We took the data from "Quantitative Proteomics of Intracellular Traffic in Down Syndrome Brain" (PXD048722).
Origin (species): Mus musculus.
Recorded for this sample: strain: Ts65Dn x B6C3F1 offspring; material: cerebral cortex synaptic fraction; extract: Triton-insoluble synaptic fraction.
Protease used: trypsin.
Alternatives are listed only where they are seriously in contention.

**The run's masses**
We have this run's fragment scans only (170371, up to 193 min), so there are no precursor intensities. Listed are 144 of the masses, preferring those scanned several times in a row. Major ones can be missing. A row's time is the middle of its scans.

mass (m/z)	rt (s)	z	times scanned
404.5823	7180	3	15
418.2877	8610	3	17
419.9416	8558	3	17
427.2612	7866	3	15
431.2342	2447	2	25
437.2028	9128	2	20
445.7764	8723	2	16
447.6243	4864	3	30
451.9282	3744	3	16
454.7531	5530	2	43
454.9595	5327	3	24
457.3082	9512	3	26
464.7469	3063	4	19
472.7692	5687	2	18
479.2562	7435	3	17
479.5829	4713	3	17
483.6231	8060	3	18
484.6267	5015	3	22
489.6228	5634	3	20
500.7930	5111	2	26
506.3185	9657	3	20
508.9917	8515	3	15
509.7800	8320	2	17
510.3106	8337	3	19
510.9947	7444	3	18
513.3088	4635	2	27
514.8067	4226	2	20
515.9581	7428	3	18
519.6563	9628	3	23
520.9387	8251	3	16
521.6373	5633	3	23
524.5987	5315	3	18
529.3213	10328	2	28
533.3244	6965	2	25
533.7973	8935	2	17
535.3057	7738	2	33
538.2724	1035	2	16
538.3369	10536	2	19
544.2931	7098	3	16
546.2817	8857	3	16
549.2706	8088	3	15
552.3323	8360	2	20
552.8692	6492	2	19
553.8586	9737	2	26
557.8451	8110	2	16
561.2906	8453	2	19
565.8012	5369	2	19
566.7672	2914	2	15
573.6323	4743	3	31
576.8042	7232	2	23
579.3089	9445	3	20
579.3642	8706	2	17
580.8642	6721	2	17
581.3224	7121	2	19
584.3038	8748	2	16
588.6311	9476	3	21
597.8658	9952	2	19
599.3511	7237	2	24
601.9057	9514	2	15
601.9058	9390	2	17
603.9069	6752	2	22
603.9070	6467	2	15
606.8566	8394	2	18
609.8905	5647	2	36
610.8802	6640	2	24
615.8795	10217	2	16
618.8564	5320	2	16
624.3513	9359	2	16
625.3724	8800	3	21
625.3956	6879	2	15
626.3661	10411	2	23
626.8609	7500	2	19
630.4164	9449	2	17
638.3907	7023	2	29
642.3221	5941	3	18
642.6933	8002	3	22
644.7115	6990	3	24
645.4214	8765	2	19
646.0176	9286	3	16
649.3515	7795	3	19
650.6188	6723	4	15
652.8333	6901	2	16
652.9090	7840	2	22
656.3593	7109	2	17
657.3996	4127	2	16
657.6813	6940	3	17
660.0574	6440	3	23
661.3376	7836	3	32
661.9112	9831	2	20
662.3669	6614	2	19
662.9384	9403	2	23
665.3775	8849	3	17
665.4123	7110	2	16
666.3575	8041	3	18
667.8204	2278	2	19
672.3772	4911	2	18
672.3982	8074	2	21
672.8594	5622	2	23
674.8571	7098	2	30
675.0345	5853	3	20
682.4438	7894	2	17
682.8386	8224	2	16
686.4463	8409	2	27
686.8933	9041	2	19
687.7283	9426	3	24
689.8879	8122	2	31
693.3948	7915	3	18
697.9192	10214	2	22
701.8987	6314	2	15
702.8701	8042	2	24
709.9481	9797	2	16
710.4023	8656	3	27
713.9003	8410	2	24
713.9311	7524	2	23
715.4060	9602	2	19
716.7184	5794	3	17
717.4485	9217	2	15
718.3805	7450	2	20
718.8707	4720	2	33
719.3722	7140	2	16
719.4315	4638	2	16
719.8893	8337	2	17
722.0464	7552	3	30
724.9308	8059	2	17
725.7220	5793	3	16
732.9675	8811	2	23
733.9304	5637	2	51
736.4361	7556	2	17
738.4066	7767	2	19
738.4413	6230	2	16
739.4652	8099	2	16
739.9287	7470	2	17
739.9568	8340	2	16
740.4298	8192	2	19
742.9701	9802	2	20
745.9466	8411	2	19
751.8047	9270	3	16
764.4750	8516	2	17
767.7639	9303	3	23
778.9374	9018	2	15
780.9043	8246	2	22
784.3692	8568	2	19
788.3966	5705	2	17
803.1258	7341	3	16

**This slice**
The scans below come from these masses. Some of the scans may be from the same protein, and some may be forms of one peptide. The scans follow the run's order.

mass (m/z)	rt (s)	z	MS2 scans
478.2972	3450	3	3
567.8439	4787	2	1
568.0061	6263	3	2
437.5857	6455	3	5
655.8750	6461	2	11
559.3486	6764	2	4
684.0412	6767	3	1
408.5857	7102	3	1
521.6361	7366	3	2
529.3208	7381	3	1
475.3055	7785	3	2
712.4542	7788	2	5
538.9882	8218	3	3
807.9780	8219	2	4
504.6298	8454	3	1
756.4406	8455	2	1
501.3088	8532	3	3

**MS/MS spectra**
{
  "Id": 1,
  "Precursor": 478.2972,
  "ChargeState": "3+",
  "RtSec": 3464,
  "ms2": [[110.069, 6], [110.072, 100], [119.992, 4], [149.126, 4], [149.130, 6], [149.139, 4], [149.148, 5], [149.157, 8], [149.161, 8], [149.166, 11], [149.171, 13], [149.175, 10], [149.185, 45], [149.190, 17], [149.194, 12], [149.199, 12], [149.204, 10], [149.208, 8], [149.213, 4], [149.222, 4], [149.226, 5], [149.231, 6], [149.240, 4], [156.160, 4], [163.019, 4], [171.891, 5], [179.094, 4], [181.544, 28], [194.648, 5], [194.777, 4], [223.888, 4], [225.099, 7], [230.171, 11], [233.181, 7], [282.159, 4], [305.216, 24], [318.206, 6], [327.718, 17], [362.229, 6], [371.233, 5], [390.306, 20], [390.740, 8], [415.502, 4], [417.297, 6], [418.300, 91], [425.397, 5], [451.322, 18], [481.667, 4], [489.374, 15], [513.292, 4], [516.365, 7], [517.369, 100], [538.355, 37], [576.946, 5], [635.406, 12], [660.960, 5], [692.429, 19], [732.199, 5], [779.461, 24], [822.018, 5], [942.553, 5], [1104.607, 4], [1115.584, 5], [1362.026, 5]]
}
Fragment ions: y1 at 451.322 | y2 at 538.355 | y3 at 635.406 | y3^2 at 318.206 | y4 at 692.429 | y5 at 779.461 | b1 at 418.300 | b2 at 517.369 | b3^2 at 327.718 | b4^2 at 371.233 | b4-18^2 at 362.229 | b5-18^2 at 390.740 | a1 at 390.306 | a2 at 489.374 | internal-HS at 225.099 | H immonium at 110.072 | whole tag at 305.216
ID: [TMTpro]-LVHSGPSK[TMTpro]
Posterior probability: 0.99

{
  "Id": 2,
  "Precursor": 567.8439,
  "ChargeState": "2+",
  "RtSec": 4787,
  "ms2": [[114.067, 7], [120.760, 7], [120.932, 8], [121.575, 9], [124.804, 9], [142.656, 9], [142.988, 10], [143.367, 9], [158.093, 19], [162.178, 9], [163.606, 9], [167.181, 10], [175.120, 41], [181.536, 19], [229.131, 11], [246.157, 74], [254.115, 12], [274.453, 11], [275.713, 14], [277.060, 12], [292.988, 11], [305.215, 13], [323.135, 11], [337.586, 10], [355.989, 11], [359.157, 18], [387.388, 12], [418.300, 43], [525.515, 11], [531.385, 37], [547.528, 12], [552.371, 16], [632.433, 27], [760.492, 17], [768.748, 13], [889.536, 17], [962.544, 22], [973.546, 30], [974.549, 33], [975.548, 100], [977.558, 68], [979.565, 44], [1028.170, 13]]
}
Fragment ions: y1 at 175.120 | y2 at 246.157 | b1 at 418.300 | b2 at 531.385 | b3 at 632.433 | b4 at 760.492 | b5 at 889.536 | y1-17 at 158.093 | y2-17 at 229.131 | internal-TQE at 359.157 | whole tag at 305.215
ID: [TMTpro]-LLTQEAR
Posterior probability: 0.98

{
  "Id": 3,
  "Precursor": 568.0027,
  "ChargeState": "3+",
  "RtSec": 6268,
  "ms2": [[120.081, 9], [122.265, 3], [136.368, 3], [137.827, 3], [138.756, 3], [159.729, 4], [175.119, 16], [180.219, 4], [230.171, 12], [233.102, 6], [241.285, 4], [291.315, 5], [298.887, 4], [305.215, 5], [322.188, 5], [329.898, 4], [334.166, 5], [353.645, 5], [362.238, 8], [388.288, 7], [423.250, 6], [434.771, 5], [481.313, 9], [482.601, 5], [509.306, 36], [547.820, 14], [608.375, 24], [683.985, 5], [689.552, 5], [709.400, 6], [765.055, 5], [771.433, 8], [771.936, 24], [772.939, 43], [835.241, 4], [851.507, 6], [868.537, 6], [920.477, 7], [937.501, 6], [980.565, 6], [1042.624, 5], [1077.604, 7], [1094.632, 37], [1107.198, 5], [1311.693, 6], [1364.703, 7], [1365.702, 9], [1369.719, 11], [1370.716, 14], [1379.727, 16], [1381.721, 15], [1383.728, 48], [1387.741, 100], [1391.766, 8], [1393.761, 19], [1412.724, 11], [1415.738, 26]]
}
Fragment ions: y1 at 175.119 | y2 at 322.188 | y4 at 868.537 | y4^2 at 434.771 | y6 at 1094.632 | y6^2 at 547.820 | b1 at 362.238 | b2 at 509.306 | b3 at 608.375 | y4-17 at 851.507 | y6-17 at 1077.604 | a2 at 481.313 | F immonium at 120.081 | whole tag at 305.215
ID: [TMTpro]-GFVPEK[TMTpro]NFR
Posterior probability: 0.99

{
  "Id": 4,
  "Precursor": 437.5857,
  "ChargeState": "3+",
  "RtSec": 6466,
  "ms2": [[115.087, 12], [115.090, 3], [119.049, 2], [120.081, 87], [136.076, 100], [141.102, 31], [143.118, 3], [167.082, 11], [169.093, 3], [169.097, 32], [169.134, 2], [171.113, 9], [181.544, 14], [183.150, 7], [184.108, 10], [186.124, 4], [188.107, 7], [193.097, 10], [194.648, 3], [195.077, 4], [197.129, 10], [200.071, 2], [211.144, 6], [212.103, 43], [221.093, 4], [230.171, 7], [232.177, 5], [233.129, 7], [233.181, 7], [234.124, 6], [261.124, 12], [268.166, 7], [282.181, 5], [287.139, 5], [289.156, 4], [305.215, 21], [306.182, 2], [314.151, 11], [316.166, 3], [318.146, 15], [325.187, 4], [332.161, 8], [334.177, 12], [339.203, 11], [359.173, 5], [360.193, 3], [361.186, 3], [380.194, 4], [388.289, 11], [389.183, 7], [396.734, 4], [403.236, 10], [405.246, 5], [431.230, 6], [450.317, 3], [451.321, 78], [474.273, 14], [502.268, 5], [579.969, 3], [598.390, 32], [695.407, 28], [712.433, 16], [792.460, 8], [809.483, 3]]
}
Fragment ions: y1 at 451.321 | y2 at 598.390 | y3 at 712.433 | y4 at 809.483 | y4^2 at 405.246 | b2 at 171.113 | b3 at 334.177 | b4 at 431.230 | b5 at 502.268 | y3-17 at 695.407 | y4-17 at 792.460 | y4-17^2 at 396.734 | b3-18 at 316.166 | a2 at 143.118 | a3 at 306.182 | a4 at 403.236 | a5 at 474.273 | internal-PA-28 at 141.102 | internal-PA at 169.097 | internal-PN-28 at 184.108 | internal-GY-28 at 193.097 | internal-PN at 212.103 | internal-GY at 221.093 | internal-YP-28 at 233.129 | internal-YP at 261.124 | internal-GYP at 318.146 | internal-YPA at 332.161 | internal-PNF at 359.173 | internal-PAPN at 380.194 | internal-GYPA at 389.183 | F immonium at 120.081 | Y immonium at 136.076 | whole tag at 305.215
ID: IGYPAPNFK[TMTpro]
Posterior probability: 0.99

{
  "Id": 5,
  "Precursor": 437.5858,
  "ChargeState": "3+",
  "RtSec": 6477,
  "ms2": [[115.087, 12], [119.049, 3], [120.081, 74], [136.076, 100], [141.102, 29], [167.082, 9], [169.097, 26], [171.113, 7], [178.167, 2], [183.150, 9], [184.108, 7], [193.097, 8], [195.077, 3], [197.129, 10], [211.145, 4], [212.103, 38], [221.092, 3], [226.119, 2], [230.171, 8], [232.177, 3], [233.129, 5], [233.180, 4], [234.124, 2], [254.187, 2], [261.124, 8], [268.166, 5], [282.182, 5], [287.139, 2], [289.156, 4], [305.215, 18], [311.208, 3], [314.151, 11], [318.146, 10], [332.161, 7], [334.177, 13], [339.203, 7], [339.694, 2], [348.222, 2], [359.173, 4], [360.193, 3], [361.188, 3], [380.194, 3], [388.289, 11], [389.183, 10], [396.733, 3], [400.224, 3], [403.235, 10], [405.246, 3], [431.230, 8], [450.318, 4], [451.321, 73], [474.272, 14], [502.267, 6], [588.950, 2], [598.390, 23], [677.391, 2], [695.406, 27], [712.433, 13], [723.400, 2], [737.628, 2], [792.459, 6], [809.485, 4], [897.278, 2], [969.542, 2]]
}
The same precursor as scan 4 and at about the same time. Shared peaks include scan 4's b3, b4, b5, y1, y2, y3, y4 and y4^2.
Fragment ions: y1 at 451.321 | y2 at 598.390 | y3 at 712.433 | y4 at 809.485 | y4^2 at 405.246 | b2 at 171.113 | b3 at 334.177 | b4 at 431.230 | b5 at 502.267 | y3-17 at 695.406 | y4-17 at 792.459 | y4-17^2 at 396.733 | a4 at 403.235 | a5 at 474.272 | internal-PA-28 at 141.102 | internal-PA at 169.097 | internal-PN-28 at 184.108 | internal-GY-28 at 193.097 | internal-PN at 212.103 | internal-GY at 221.092 | internal-YP-28 at 233.129 | internal-YP at 261.124 | internal-GYP at 318.146 | internal-YPA at 332.161 | internal-PNF at 359.173 | internal-PAPN at 380.194 | internal-GYPA at 389.183 | F immonium at 120.081 | Y immonium at 136.076 | whole tag at 305.215
ID: IGYPAPNFK[TMTpro]
Posterior probability: 0.99

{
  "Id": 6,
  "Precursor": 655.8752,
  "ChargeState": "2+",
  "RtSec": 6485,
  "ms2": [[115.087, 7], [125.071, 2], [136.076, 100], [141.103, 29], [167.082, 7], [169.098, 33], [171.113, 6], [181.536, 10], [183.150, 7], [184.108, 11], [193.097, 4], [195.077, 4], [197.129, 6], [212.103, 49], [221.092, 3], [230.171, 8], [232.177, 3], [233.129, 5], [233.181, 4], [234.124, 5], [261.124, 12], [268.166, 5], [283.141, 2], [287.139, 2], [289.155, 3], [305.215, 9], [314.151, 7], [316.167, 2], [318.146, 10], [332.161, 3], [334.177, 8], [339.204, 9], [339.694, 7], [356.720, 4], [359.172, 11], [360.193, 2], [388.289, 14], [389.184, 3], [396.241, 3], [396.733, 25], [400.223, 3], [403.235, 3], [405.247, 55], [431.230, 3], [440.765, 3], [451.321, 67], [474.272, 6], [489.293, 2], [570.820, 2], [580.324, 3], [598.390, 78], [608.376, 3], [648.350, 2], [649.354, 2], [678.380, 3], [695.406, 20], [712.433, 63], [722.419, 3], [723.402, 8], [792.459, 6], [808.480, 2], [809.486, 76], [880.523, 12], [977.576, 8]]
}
Same neutral mass as scan 5, in a different charge state and at about the same time. Recurring here: scan 5's b2, b3, b4, y1, y2, y3, y4 and y4^2.
Fragment ions: y1 at 451.321 | y2 at 598.390 | y3 at 712.433 | y4 at 809.486 | y4^2 at 405.247 | y5 at 880.523 | y5^2 at 440.765 | y6 at 977.576 | y6^2 at 489.293 | y7^2 at 570.820 | b2 at 171.113 | b3 at 334.177 | b4 at 431.230 | y3-17 at 695.406 | y4-17 at 792.459 | y4-17^2 at 396.733 | b3-18 at 316.167 | a4 at 403.235 | internal-PA-28 at 141.103 | internal-PA at 169.098 | internal-PN-28 at 184.108 | internal-GY-28 at 193.097 | internal-PN at 212.103 | internal-GY at 221.092 | internal-YP-28 at 233.129 | internal-YP at 261.124 | internal-APN at 283.141 | internal-GYP at 318.146 | internal-YPA at 332.161 | internal-PNF at 359.172 | internal-GYPA at 389.184 | Y immonium at 136.076 | whole tag at 305.215
ID: IGYPAPNFK[TMTpro]
Posterior probability: 0.99

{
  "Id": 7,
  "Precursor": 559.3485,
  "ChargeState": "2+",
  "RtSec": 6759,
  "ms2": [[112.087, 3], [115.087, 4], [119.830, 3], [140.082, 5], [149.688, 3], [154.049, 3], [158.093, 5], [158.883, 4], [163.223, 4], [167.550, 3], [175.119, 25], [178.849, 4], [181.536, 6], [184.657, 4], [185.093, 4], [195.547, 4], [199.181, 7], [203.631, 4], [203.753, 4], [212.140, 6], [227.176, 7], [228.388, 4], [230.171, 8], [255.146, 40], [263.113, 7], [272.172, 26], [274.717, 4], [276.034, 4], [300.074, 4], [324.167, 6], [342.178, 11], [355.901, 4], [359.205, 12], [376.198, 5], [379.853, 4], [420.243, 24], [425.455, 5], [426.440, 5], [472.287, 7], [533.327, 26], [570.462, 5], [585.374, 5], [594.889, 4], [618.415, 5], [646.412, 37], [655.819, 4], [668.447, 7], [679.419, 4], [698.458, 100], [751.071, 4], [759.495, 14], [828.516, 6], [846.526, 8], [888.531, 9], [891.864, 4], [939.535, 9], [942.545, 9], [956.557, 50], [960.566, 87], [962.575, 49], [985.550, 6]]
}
Fragment ions: y1 at 175.119 | y2 at 272.172 | y3 at 359.205 | y4 at 472.287 | y5 at 585.374 | y6 at 698.458 | b1 at 420.243 | b2 at 533.327 | b3 at 646.412 | b4 at 759.495 | b5 at 846.526 | y1-17 at 158.093 | y2-17 at 255.146 | y3-17 at 342.178 | b5-18 at 828.516 | a3 at 618.415 | internal-SP at 185.093 | internal-LI-28 at 199.181 | internal-LI at 227.176 | R-17 immonium at 112.087
ID: [TMTpro]-DLILSPR
Posterior probability: 0.99

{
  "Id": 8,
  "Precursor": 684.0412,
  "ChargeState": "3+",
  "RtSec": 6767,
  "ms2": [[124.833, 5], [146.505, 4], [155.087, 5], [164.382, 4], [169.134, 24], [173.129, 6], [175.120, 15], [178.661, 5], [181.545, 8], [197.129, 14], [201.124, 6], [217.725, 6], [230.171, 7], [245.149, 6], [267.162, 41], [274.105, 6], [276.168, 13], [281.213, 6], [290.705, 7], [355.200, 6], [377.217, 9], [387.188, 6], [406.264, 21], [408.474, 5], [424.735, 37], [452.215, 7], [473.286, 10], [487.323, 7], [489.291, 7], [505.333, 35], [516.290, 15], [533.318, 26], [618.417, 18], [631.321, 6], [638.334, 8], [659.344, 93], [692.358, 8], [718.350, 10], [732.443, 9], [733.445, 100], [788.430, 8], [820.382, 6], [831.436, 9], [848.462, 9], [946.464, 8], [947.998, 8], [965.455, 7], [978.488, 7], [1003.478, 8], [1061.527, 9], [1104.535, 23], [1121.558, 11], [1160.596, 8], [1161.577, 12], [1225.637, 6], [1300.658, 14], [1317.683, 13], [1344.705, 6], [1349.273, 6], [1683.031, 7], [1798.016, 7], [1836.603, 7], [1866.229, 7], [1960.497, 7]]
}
Fragment ions: y1 at 175.120 | y2 at 276.168 | y4 at 533.318 | y4^2 at 267.162 | y7 at 848.462 | y7^2 at 424.735 | y10 at 1121.558 | y12 at 1317.683 | y12^2 at 659.344 | b1 at 406.264 | b2 at 505.333 | b3 at 618.417 | b4 at 733.445 | y4-17 at 516.290 | y5-17 at 631.321 | y6-17 at 718.350 | y7-17 at 831.436 | y8-17 at 946.464 | y9-17 at 1003.478 | y10-17 at 1104.535 | y12-17 at 1300.658 | b2-18 at 487.323 | internal-PV-28 at 169.134 | internal-VT-28 at 173.129 | internal-PV at 197.129 | internal-VT at 201.124 | internal-TGD at 274.105 | internal-PVTG at 355.200 | internal-TGDL at 387.188
ID: [TMTpro]-TVLDPVTGDLSDTRTR
Posterior probability: 0.99

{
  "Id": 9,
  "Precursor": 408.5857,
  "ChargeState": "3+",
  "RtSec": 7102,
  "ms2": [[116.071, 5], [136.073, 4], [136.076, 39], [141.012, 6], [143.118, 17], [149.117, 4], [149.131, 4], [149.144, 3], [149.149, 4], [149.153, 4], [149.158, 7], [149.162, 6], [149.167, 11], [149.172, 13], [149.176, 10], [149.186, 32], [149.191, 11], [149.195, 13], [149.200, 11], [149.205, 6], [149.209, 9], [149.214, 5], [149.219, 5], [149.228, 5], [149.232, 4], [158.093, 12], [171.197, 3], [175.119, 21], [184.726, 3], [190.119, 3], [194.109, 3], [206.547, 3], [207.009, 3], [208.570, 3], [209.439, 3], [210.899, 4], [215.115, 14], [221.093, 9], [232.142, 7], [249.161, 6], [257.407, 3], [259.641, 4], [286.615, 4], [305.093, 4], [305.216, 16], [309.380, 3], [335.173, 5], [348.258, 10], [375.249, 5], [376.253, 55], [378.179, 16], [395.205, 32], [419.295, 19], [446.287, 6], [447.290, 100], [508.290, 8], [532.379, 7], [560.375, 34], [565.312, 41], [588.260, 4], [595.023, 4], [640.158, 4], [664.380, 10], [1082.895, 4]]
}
Fragment ions: y1 at 175.119 | y2 at 232.142 | y3 at 395.205 | y4 at 508.290 | y5 at 565.312 | y6 at 664.380 | b1 at 376.253 | b2 at 447.290 | b3 at 560.375 | y1-17 at 158.093 | y2-17 at 215.115 | y3-17 at 378.179 | a1 at 348.258 | a2 at 419.295 | a3 at 532.379 | internal-YG at 221.093 | Y immonium at 136.076 | whole tag at 305.216
ID: [TMTpro]-AALVGIYGR
Posterior probability: 0.99

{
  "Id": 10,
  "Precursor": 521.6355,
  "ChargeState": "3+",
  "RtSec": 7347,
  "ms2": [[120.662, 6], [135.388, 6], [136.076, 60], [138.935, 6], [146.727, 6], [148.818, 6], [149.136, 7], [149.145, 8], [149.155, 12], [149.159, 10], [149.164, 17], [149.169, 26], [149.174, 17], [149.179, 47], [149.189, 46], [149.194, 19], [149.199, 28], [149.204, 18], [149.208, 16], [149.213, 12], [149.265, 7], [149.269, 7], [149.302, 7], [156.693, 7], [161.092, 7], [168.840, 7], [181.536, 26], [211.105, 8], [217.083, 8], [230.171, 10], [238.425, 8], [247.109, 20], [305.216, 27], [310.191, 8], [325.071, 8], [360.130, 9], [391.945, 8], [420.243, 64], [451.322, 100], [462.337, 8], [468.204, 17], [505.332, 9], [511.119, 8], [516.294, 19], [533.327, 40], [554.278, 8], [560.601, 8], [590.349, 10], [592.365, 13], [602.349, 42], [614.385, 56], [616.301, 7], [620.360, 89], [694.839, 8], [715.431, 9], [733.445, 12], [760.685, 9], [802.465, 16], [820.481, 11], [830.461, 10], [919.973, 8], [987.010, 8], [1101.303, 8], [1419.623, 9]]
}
Fragment ions: y1 at 451.322 | y2 at 614.385 | y4 at 830.461 | b1 at 420.243 | b2 at 533.327 | b3 at 620.360 | b4 at 733.445 | b5 at 820.481 | b3-18 at 602.349 | b4-18 at 715.431 | b5-18 at 802.465 | a2 at 505.332 | a3 at 592.365 | internal-SE at 217.083 | Y immonium at 136.076 | whole tag at 305.216
ID: [TMTpro]-DISLSEYK[TMTpro]
Posterior probability: 0.99

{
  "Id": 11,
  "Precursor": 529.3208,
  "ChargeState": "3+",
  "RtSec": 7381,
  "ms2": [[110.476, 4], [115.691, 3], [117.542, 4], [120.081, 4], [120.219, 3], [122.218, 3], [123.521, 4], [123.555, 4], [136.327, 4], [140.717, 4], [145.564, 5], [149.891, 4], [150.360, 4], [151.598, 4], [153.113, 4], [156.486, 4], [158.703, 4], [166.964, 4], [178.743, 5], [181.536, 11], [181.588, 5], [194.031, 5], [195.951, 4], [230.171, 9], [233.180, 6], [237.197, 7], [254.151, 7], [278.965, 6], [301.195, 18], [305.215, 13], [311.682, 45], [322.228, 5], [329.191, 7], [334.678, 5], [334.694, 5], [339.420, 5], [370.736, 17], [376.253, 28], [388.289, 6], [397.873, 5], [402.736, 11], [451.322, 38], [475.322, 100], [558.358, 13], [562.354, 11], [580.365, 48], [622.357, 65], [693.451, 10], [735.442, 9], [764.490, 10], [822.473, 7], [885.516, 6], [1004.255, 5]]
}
Fragment ions: y1 at 451.322 | y2 at 580.365 | y3 at 693.451 | y4 at 764.490 | b1 at 376.253 | b2 at 475.322 | b3 at 622.357 | b4 at 735.442 | b5 at 822.473 | y2-18 at 562.354 | b3-64 at 558.358 | whole tag at 305.215
ID: [TMTpro]-AVM[Oxidation]ISAIEK[TMTpro]
Posterior probability: 0.99

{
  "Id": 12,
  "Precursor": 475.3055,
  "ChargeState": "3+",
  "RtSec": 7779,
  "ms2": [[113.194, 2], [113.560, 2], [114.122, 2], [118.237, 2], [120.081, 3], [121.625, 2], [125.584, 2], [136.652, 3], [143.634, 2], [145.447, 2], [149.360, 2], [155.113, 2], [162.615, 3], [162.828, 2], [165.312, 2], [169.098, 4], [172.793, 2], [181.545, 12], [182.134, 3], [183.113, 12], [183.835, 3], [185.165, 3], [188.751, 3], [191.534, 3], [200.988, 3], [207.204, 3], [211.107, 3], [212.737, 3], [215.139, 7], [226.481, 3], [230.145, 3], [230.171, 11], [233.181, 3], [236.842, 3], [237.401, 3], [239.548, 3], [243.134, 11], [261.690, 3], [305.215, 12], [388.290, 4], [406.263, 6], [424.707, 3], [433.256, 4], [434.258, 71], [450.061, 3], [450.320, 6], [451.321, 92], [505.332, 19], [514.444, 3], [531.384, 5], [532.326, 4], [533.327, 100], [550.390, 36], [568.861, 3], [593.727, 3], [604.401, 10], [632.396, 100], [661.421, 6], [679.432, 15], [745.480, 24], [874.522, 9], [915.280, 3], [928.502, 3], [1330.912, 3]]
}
Fragment ions: y1 at 451.321 | y2 at 550.390 | y3 at 679.432 | b1 at 434.258 | b2 at 533.327 | b3 at 632.396 | b4 at 745.480 | b5 at 874.522 | y3-18 at 661.421 | a1 at 406.263 | a2 at 505.332 | a3 at 604.401 | internal-LE-28 at 215.139 | internal-LE at 243.134 | whole tag at 305.215
ID: [TMTpro]-EVVLEVK[TMTpro]
Posterior probability: 0.99

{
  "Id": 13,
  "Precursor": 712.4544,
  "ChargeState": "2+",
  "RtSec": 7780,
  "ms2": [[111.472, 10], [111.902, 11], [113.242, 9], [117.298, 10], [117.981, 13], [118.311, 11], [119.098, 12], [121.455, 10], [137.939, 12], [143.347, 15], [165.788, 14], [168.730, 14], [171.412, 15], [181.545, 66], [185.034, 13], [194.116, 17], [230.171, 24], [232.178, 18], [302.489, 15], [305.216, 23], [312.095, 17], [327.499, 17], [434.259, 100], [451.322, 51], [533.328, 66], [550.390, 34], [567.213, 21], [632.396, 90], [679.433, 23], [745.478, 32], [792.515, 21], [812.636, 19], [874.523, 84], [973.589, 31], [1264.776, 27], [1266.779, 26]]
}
Same neutral mass as scan 12, at another charge and at about the same time. Recurring here: scan 12's b1, b2, b3, b4, b5, y1, y2 and y3.
Fragment ions: y1 at 451.322 | y2 at 550.390 | y3 at 679.433 | y4 at 792.515 | b1 at 434.259 | b2 at 533.328 | b3 at 632.396 | b4 at 745.478 | b5 at 874.523 | b6 at 973.589 | whole tag at 305.216
ID: [TMTpro]-EVVLEVK[TMTpro]
Posterior probability: 0.99

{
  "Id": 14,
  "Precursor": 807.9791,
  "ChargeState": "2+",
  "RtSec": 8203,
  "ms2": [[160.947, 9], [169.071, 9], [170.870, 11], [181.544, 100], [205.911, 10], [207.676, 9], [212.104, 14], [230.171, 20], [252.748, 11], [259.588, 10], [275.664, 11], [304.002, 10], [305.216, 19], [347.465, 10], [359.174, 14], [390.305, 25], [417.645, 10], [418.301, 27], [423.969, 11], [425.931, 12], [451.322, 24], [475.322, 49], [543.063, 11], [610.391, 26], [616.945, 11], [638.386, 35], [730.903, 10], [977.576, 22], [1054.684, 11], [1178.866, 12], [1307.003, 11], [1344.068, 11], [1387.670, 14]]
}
Compared with scan 6, the neutral mass is about 304.21 Da heavier. Shared peaks include that scan's y1 and y6. Moved by the same mass: that scan's b2 to 475.322, b3 to 638.386.
Fragment ions: y1 at 451.322 | y6 at 977.576 | b1 at 418.301 | b2 at 475.322 | b3 at 638.386 | a1 at 390.305 | a3 at 610.391 | internal-PNF at 359.174 | whole tag at 305.216
ID: [TMTpro]-IGYPAPNFK[TMTpro]
Posterior probability: 0.95

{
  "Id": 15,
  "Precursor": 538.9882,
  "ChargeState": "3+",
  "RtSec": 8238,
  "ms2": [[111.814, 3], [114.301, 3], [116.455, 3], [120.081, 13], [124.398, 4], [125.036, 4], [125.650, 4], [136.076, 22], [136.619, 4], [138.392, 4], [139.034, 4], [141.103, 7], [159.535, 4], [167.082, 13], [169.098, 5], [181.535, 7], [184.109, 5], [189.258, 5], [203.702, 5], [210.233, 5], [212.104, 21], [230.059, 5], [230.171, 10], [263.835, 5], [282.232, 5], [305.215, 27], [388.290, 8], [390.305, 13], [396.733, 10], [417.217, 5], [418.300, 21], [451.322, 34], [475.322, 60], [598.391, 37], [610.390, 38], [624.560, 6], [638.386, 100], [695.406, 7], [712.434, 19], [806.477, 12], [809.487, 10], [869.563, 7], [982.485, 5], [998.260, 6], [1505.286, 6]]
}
Same neutral mass as scan 14, in a different charge state. Recurring here: scan 14's b1, b2, b3 and y1.
Fragment ions: y1 at 451.322 | y2 at 598.391 | y3 at 712.434 | y4 at 809.487 | b1 at 418.300 | b2 at 475.322 | b3 at 638.386 | b5 at 806.477 | y3-17 at 695.406 | y4-17^2 at 396.733 | a1 at 390.305 | a3 at 610.390 | internal-PA-28 at 141.103 | internal-PA at 169.098 | internal-PN-28 at 184.109 | internal-PN at 212.104 | F immonium at 120.081 | Y immonium at 136.076 | whole tag at 305.215
ID: [TMTpro]-IGYPAPNFK[TMTpro]
Posterior probability: 0.99

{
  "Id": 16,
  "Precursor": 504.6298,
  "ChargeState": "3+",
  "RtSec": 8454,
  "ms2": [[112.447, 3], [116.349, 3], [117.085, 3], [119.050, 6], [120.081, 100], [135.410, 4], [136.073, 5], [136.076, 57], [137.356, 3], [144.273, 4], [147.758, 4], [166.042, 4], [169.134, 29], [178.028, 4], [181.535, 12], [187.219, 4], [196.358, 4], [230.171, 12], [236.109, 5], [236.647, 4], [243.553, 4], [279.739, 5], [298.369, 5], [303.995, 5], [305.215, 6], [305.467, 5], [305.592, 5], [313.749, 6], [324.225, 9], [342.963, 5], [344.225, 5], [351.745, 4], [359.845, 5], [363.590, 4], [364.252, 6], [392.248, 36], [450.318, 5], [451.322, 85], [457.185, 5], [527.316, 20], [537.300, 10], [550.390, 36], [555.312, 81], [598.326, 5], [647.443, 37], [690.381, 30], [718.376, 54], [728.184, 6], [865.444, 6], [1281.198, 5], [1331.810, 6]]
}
Fragment ions: y1 at 451.322 | y2 at 550.390 | y3 at 647.443 | y3^2 at 324.225 | b1 at 392.248 | b2 at 555.312 | b3 at 718.376 | b4 at 865.444 | b2-18 at 537.300 | a1 at 364.252 | a2 at 527.316 | a3 at 690.381 | F immonium at 120.081 | Y immonium at 136.076 | whole tag at 305.215
ID: [TMTpro]-SYYFPVK[TMTpro]
Posterior probability: 0.99

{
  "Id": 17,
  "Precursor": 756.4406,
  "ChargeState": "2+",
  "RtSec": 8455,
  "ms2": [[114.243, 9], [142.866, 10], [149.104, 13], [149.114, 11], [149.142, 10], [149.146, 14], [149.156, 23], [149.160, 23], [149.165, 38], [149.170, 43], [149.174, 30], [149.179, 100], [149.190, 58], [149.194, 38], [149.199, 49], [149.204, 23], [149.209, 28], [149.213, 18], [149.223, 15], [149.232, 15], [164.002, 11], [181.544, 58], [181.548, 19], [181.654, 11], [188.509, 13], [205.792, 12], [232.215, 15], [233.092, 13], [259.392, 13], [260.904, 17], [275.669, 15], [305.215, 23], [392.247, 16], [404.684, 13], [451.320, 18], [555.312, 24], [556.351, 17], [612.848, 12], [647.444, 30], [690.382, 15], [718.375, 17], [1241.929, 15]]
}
The same neutral mass as scan 16, at another charge and at about the same time. The peaks in common include scan 16's b1, b2, b3, y1 and y3.
Fragment ions: y1 at 451.320 | y3 at 647.444 | b1 at 392.247 | b2 at 555.312 | b3 at 718.375 | a3 at 690.382 | whole tag at 305.215
ID: [TMTpro]-SYYFPVK[TMTpro]
Posterior probability: 0.90

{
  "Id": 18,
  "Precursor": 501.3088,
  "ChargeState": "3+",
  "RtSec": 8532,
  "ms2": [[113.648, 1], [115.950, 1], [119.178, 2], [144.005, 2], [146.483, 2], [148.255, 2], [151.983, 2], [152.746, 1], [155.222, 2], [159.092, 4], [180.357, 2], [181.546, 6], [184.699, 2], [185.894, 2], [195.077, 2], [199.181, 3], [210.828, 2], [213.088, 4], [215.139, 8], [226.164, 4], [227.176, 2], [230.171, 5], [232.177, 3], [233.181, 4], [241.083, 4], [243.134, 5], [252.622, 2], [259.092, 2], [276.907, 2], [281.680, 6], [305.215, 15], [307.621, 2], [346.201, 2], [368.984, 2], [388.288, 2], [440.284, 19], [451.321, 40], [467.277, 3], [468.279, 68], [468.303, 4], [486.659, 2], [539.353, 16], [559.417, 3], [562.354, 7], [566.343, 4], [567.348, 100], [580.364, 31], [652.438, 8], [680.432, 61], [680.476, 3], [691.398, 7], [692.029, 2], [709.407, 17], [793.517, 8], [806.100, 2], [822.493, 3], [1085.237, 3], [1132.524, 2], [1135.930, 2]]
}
Fragment ions: y1 at 451.321 | y1^2 at 226.164 | y2 at 580.364 | y3 at 709.407 | y4 at 822.493 | b1 at 468.279 | b2 at 567.348 | b3 at 680.432 | b4 at 793.517 | y2-18 at 562.354 | y2-18^2 at 281.680 | y3-18 at 691.398 | y3-18^2 at 346.201 | a1 at 440.284 | a2 at 539.353 | a3 at 652.438 | internal-LL-28 at 199.181 | internal-LE-28 at 215.139 | internal-LL at 227.176 | internal-EE-18 at 241.083 | internal-LE at 243.134 | internal-EE at 259.092 | whole tag at 305.215
ID: [TMTpro]-YVLLEEK[TMTpro]
Posterior probability: 0.99

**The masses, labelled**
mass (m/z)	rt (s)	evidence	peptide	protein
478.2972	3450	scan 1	[TMTpro]-LVHSGPSK[TMTpro]	Snta1
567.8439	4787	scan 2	[TMTpro]-LLTQEAR	Tenm4
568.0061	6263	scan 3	[TMTpro]-GFVPEK[TMTpro]NFR	Thrap3
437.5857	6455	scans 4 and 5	IGYPAPNFK[TMTpro]	Prdx1
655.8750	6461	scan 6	IGYPAPNFK[TMTpro]	Prdx1
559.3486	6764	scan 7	[TMTpro]-DLILSPR	Sf3b3
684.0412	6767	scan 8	[TMTpro]-TVLDPVTGDLSDTRTR	Sf3b3
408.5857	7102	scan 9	[TMTpro]-AALVGIYGR	Tenm4
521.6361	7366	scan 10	[TMTpro]-DISLSEYK[TMTpro]	Prdx1
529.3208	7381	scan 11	[TMTpro]-AVM[Oxidation]ISAIEK[TMTpro]	Sf3b3
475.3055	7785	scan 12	[TMTpro]-EVVLEVK[TMTpro]	Snta1
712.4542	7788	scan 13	[TMTpro]-EVVLEVK[TMTpro]	Snta1
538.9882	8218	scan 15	[TMTpro]-IGYPAPNFK[TMTpro]	Prdx1
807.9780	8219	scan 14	[TMTpro]-IGYPAPNFK[TMTpro]	Prdx1
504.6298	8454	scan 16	[TMTpro]-SYYFPVK[TMTpro]	Sf3b3
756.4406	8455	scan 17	[TMTpro]-SYYFPVK[TMTpro]	Sf3b3
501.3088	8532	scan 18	[TMTpro]-YVLLEEK[TMTpro]	Lrpap1

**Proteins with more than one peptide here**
- Scans 1, 12 and 13: 2 peptides of Alpha-1-syntrophin (Snta1, Q61234). These scans cover residues 155-161 and 346-353 of its 503 residues.
- Scans 2 and 9: 2 peptides of Teneurin-4 (Tenm4, Q3UHK6). These scans cover residues 475-483 and 504-510 of its 2771 residues.
- Scans 4, 5, 6, 10, 14 and 15: 2 peptides of Peroxiredoxin-1 (Prdx1, P35700). These scans cover residues 8-16 and 28-35 of its 199 residues.
- Scans 7, 8, 11, 16 and 17: 4 peptides of Splicing factor 3B subunit 3 (Sf3b3, Q921M3). These scans cover residues 129-137, 677-692, 912-918 and 1165-1171 of its 1217 residues.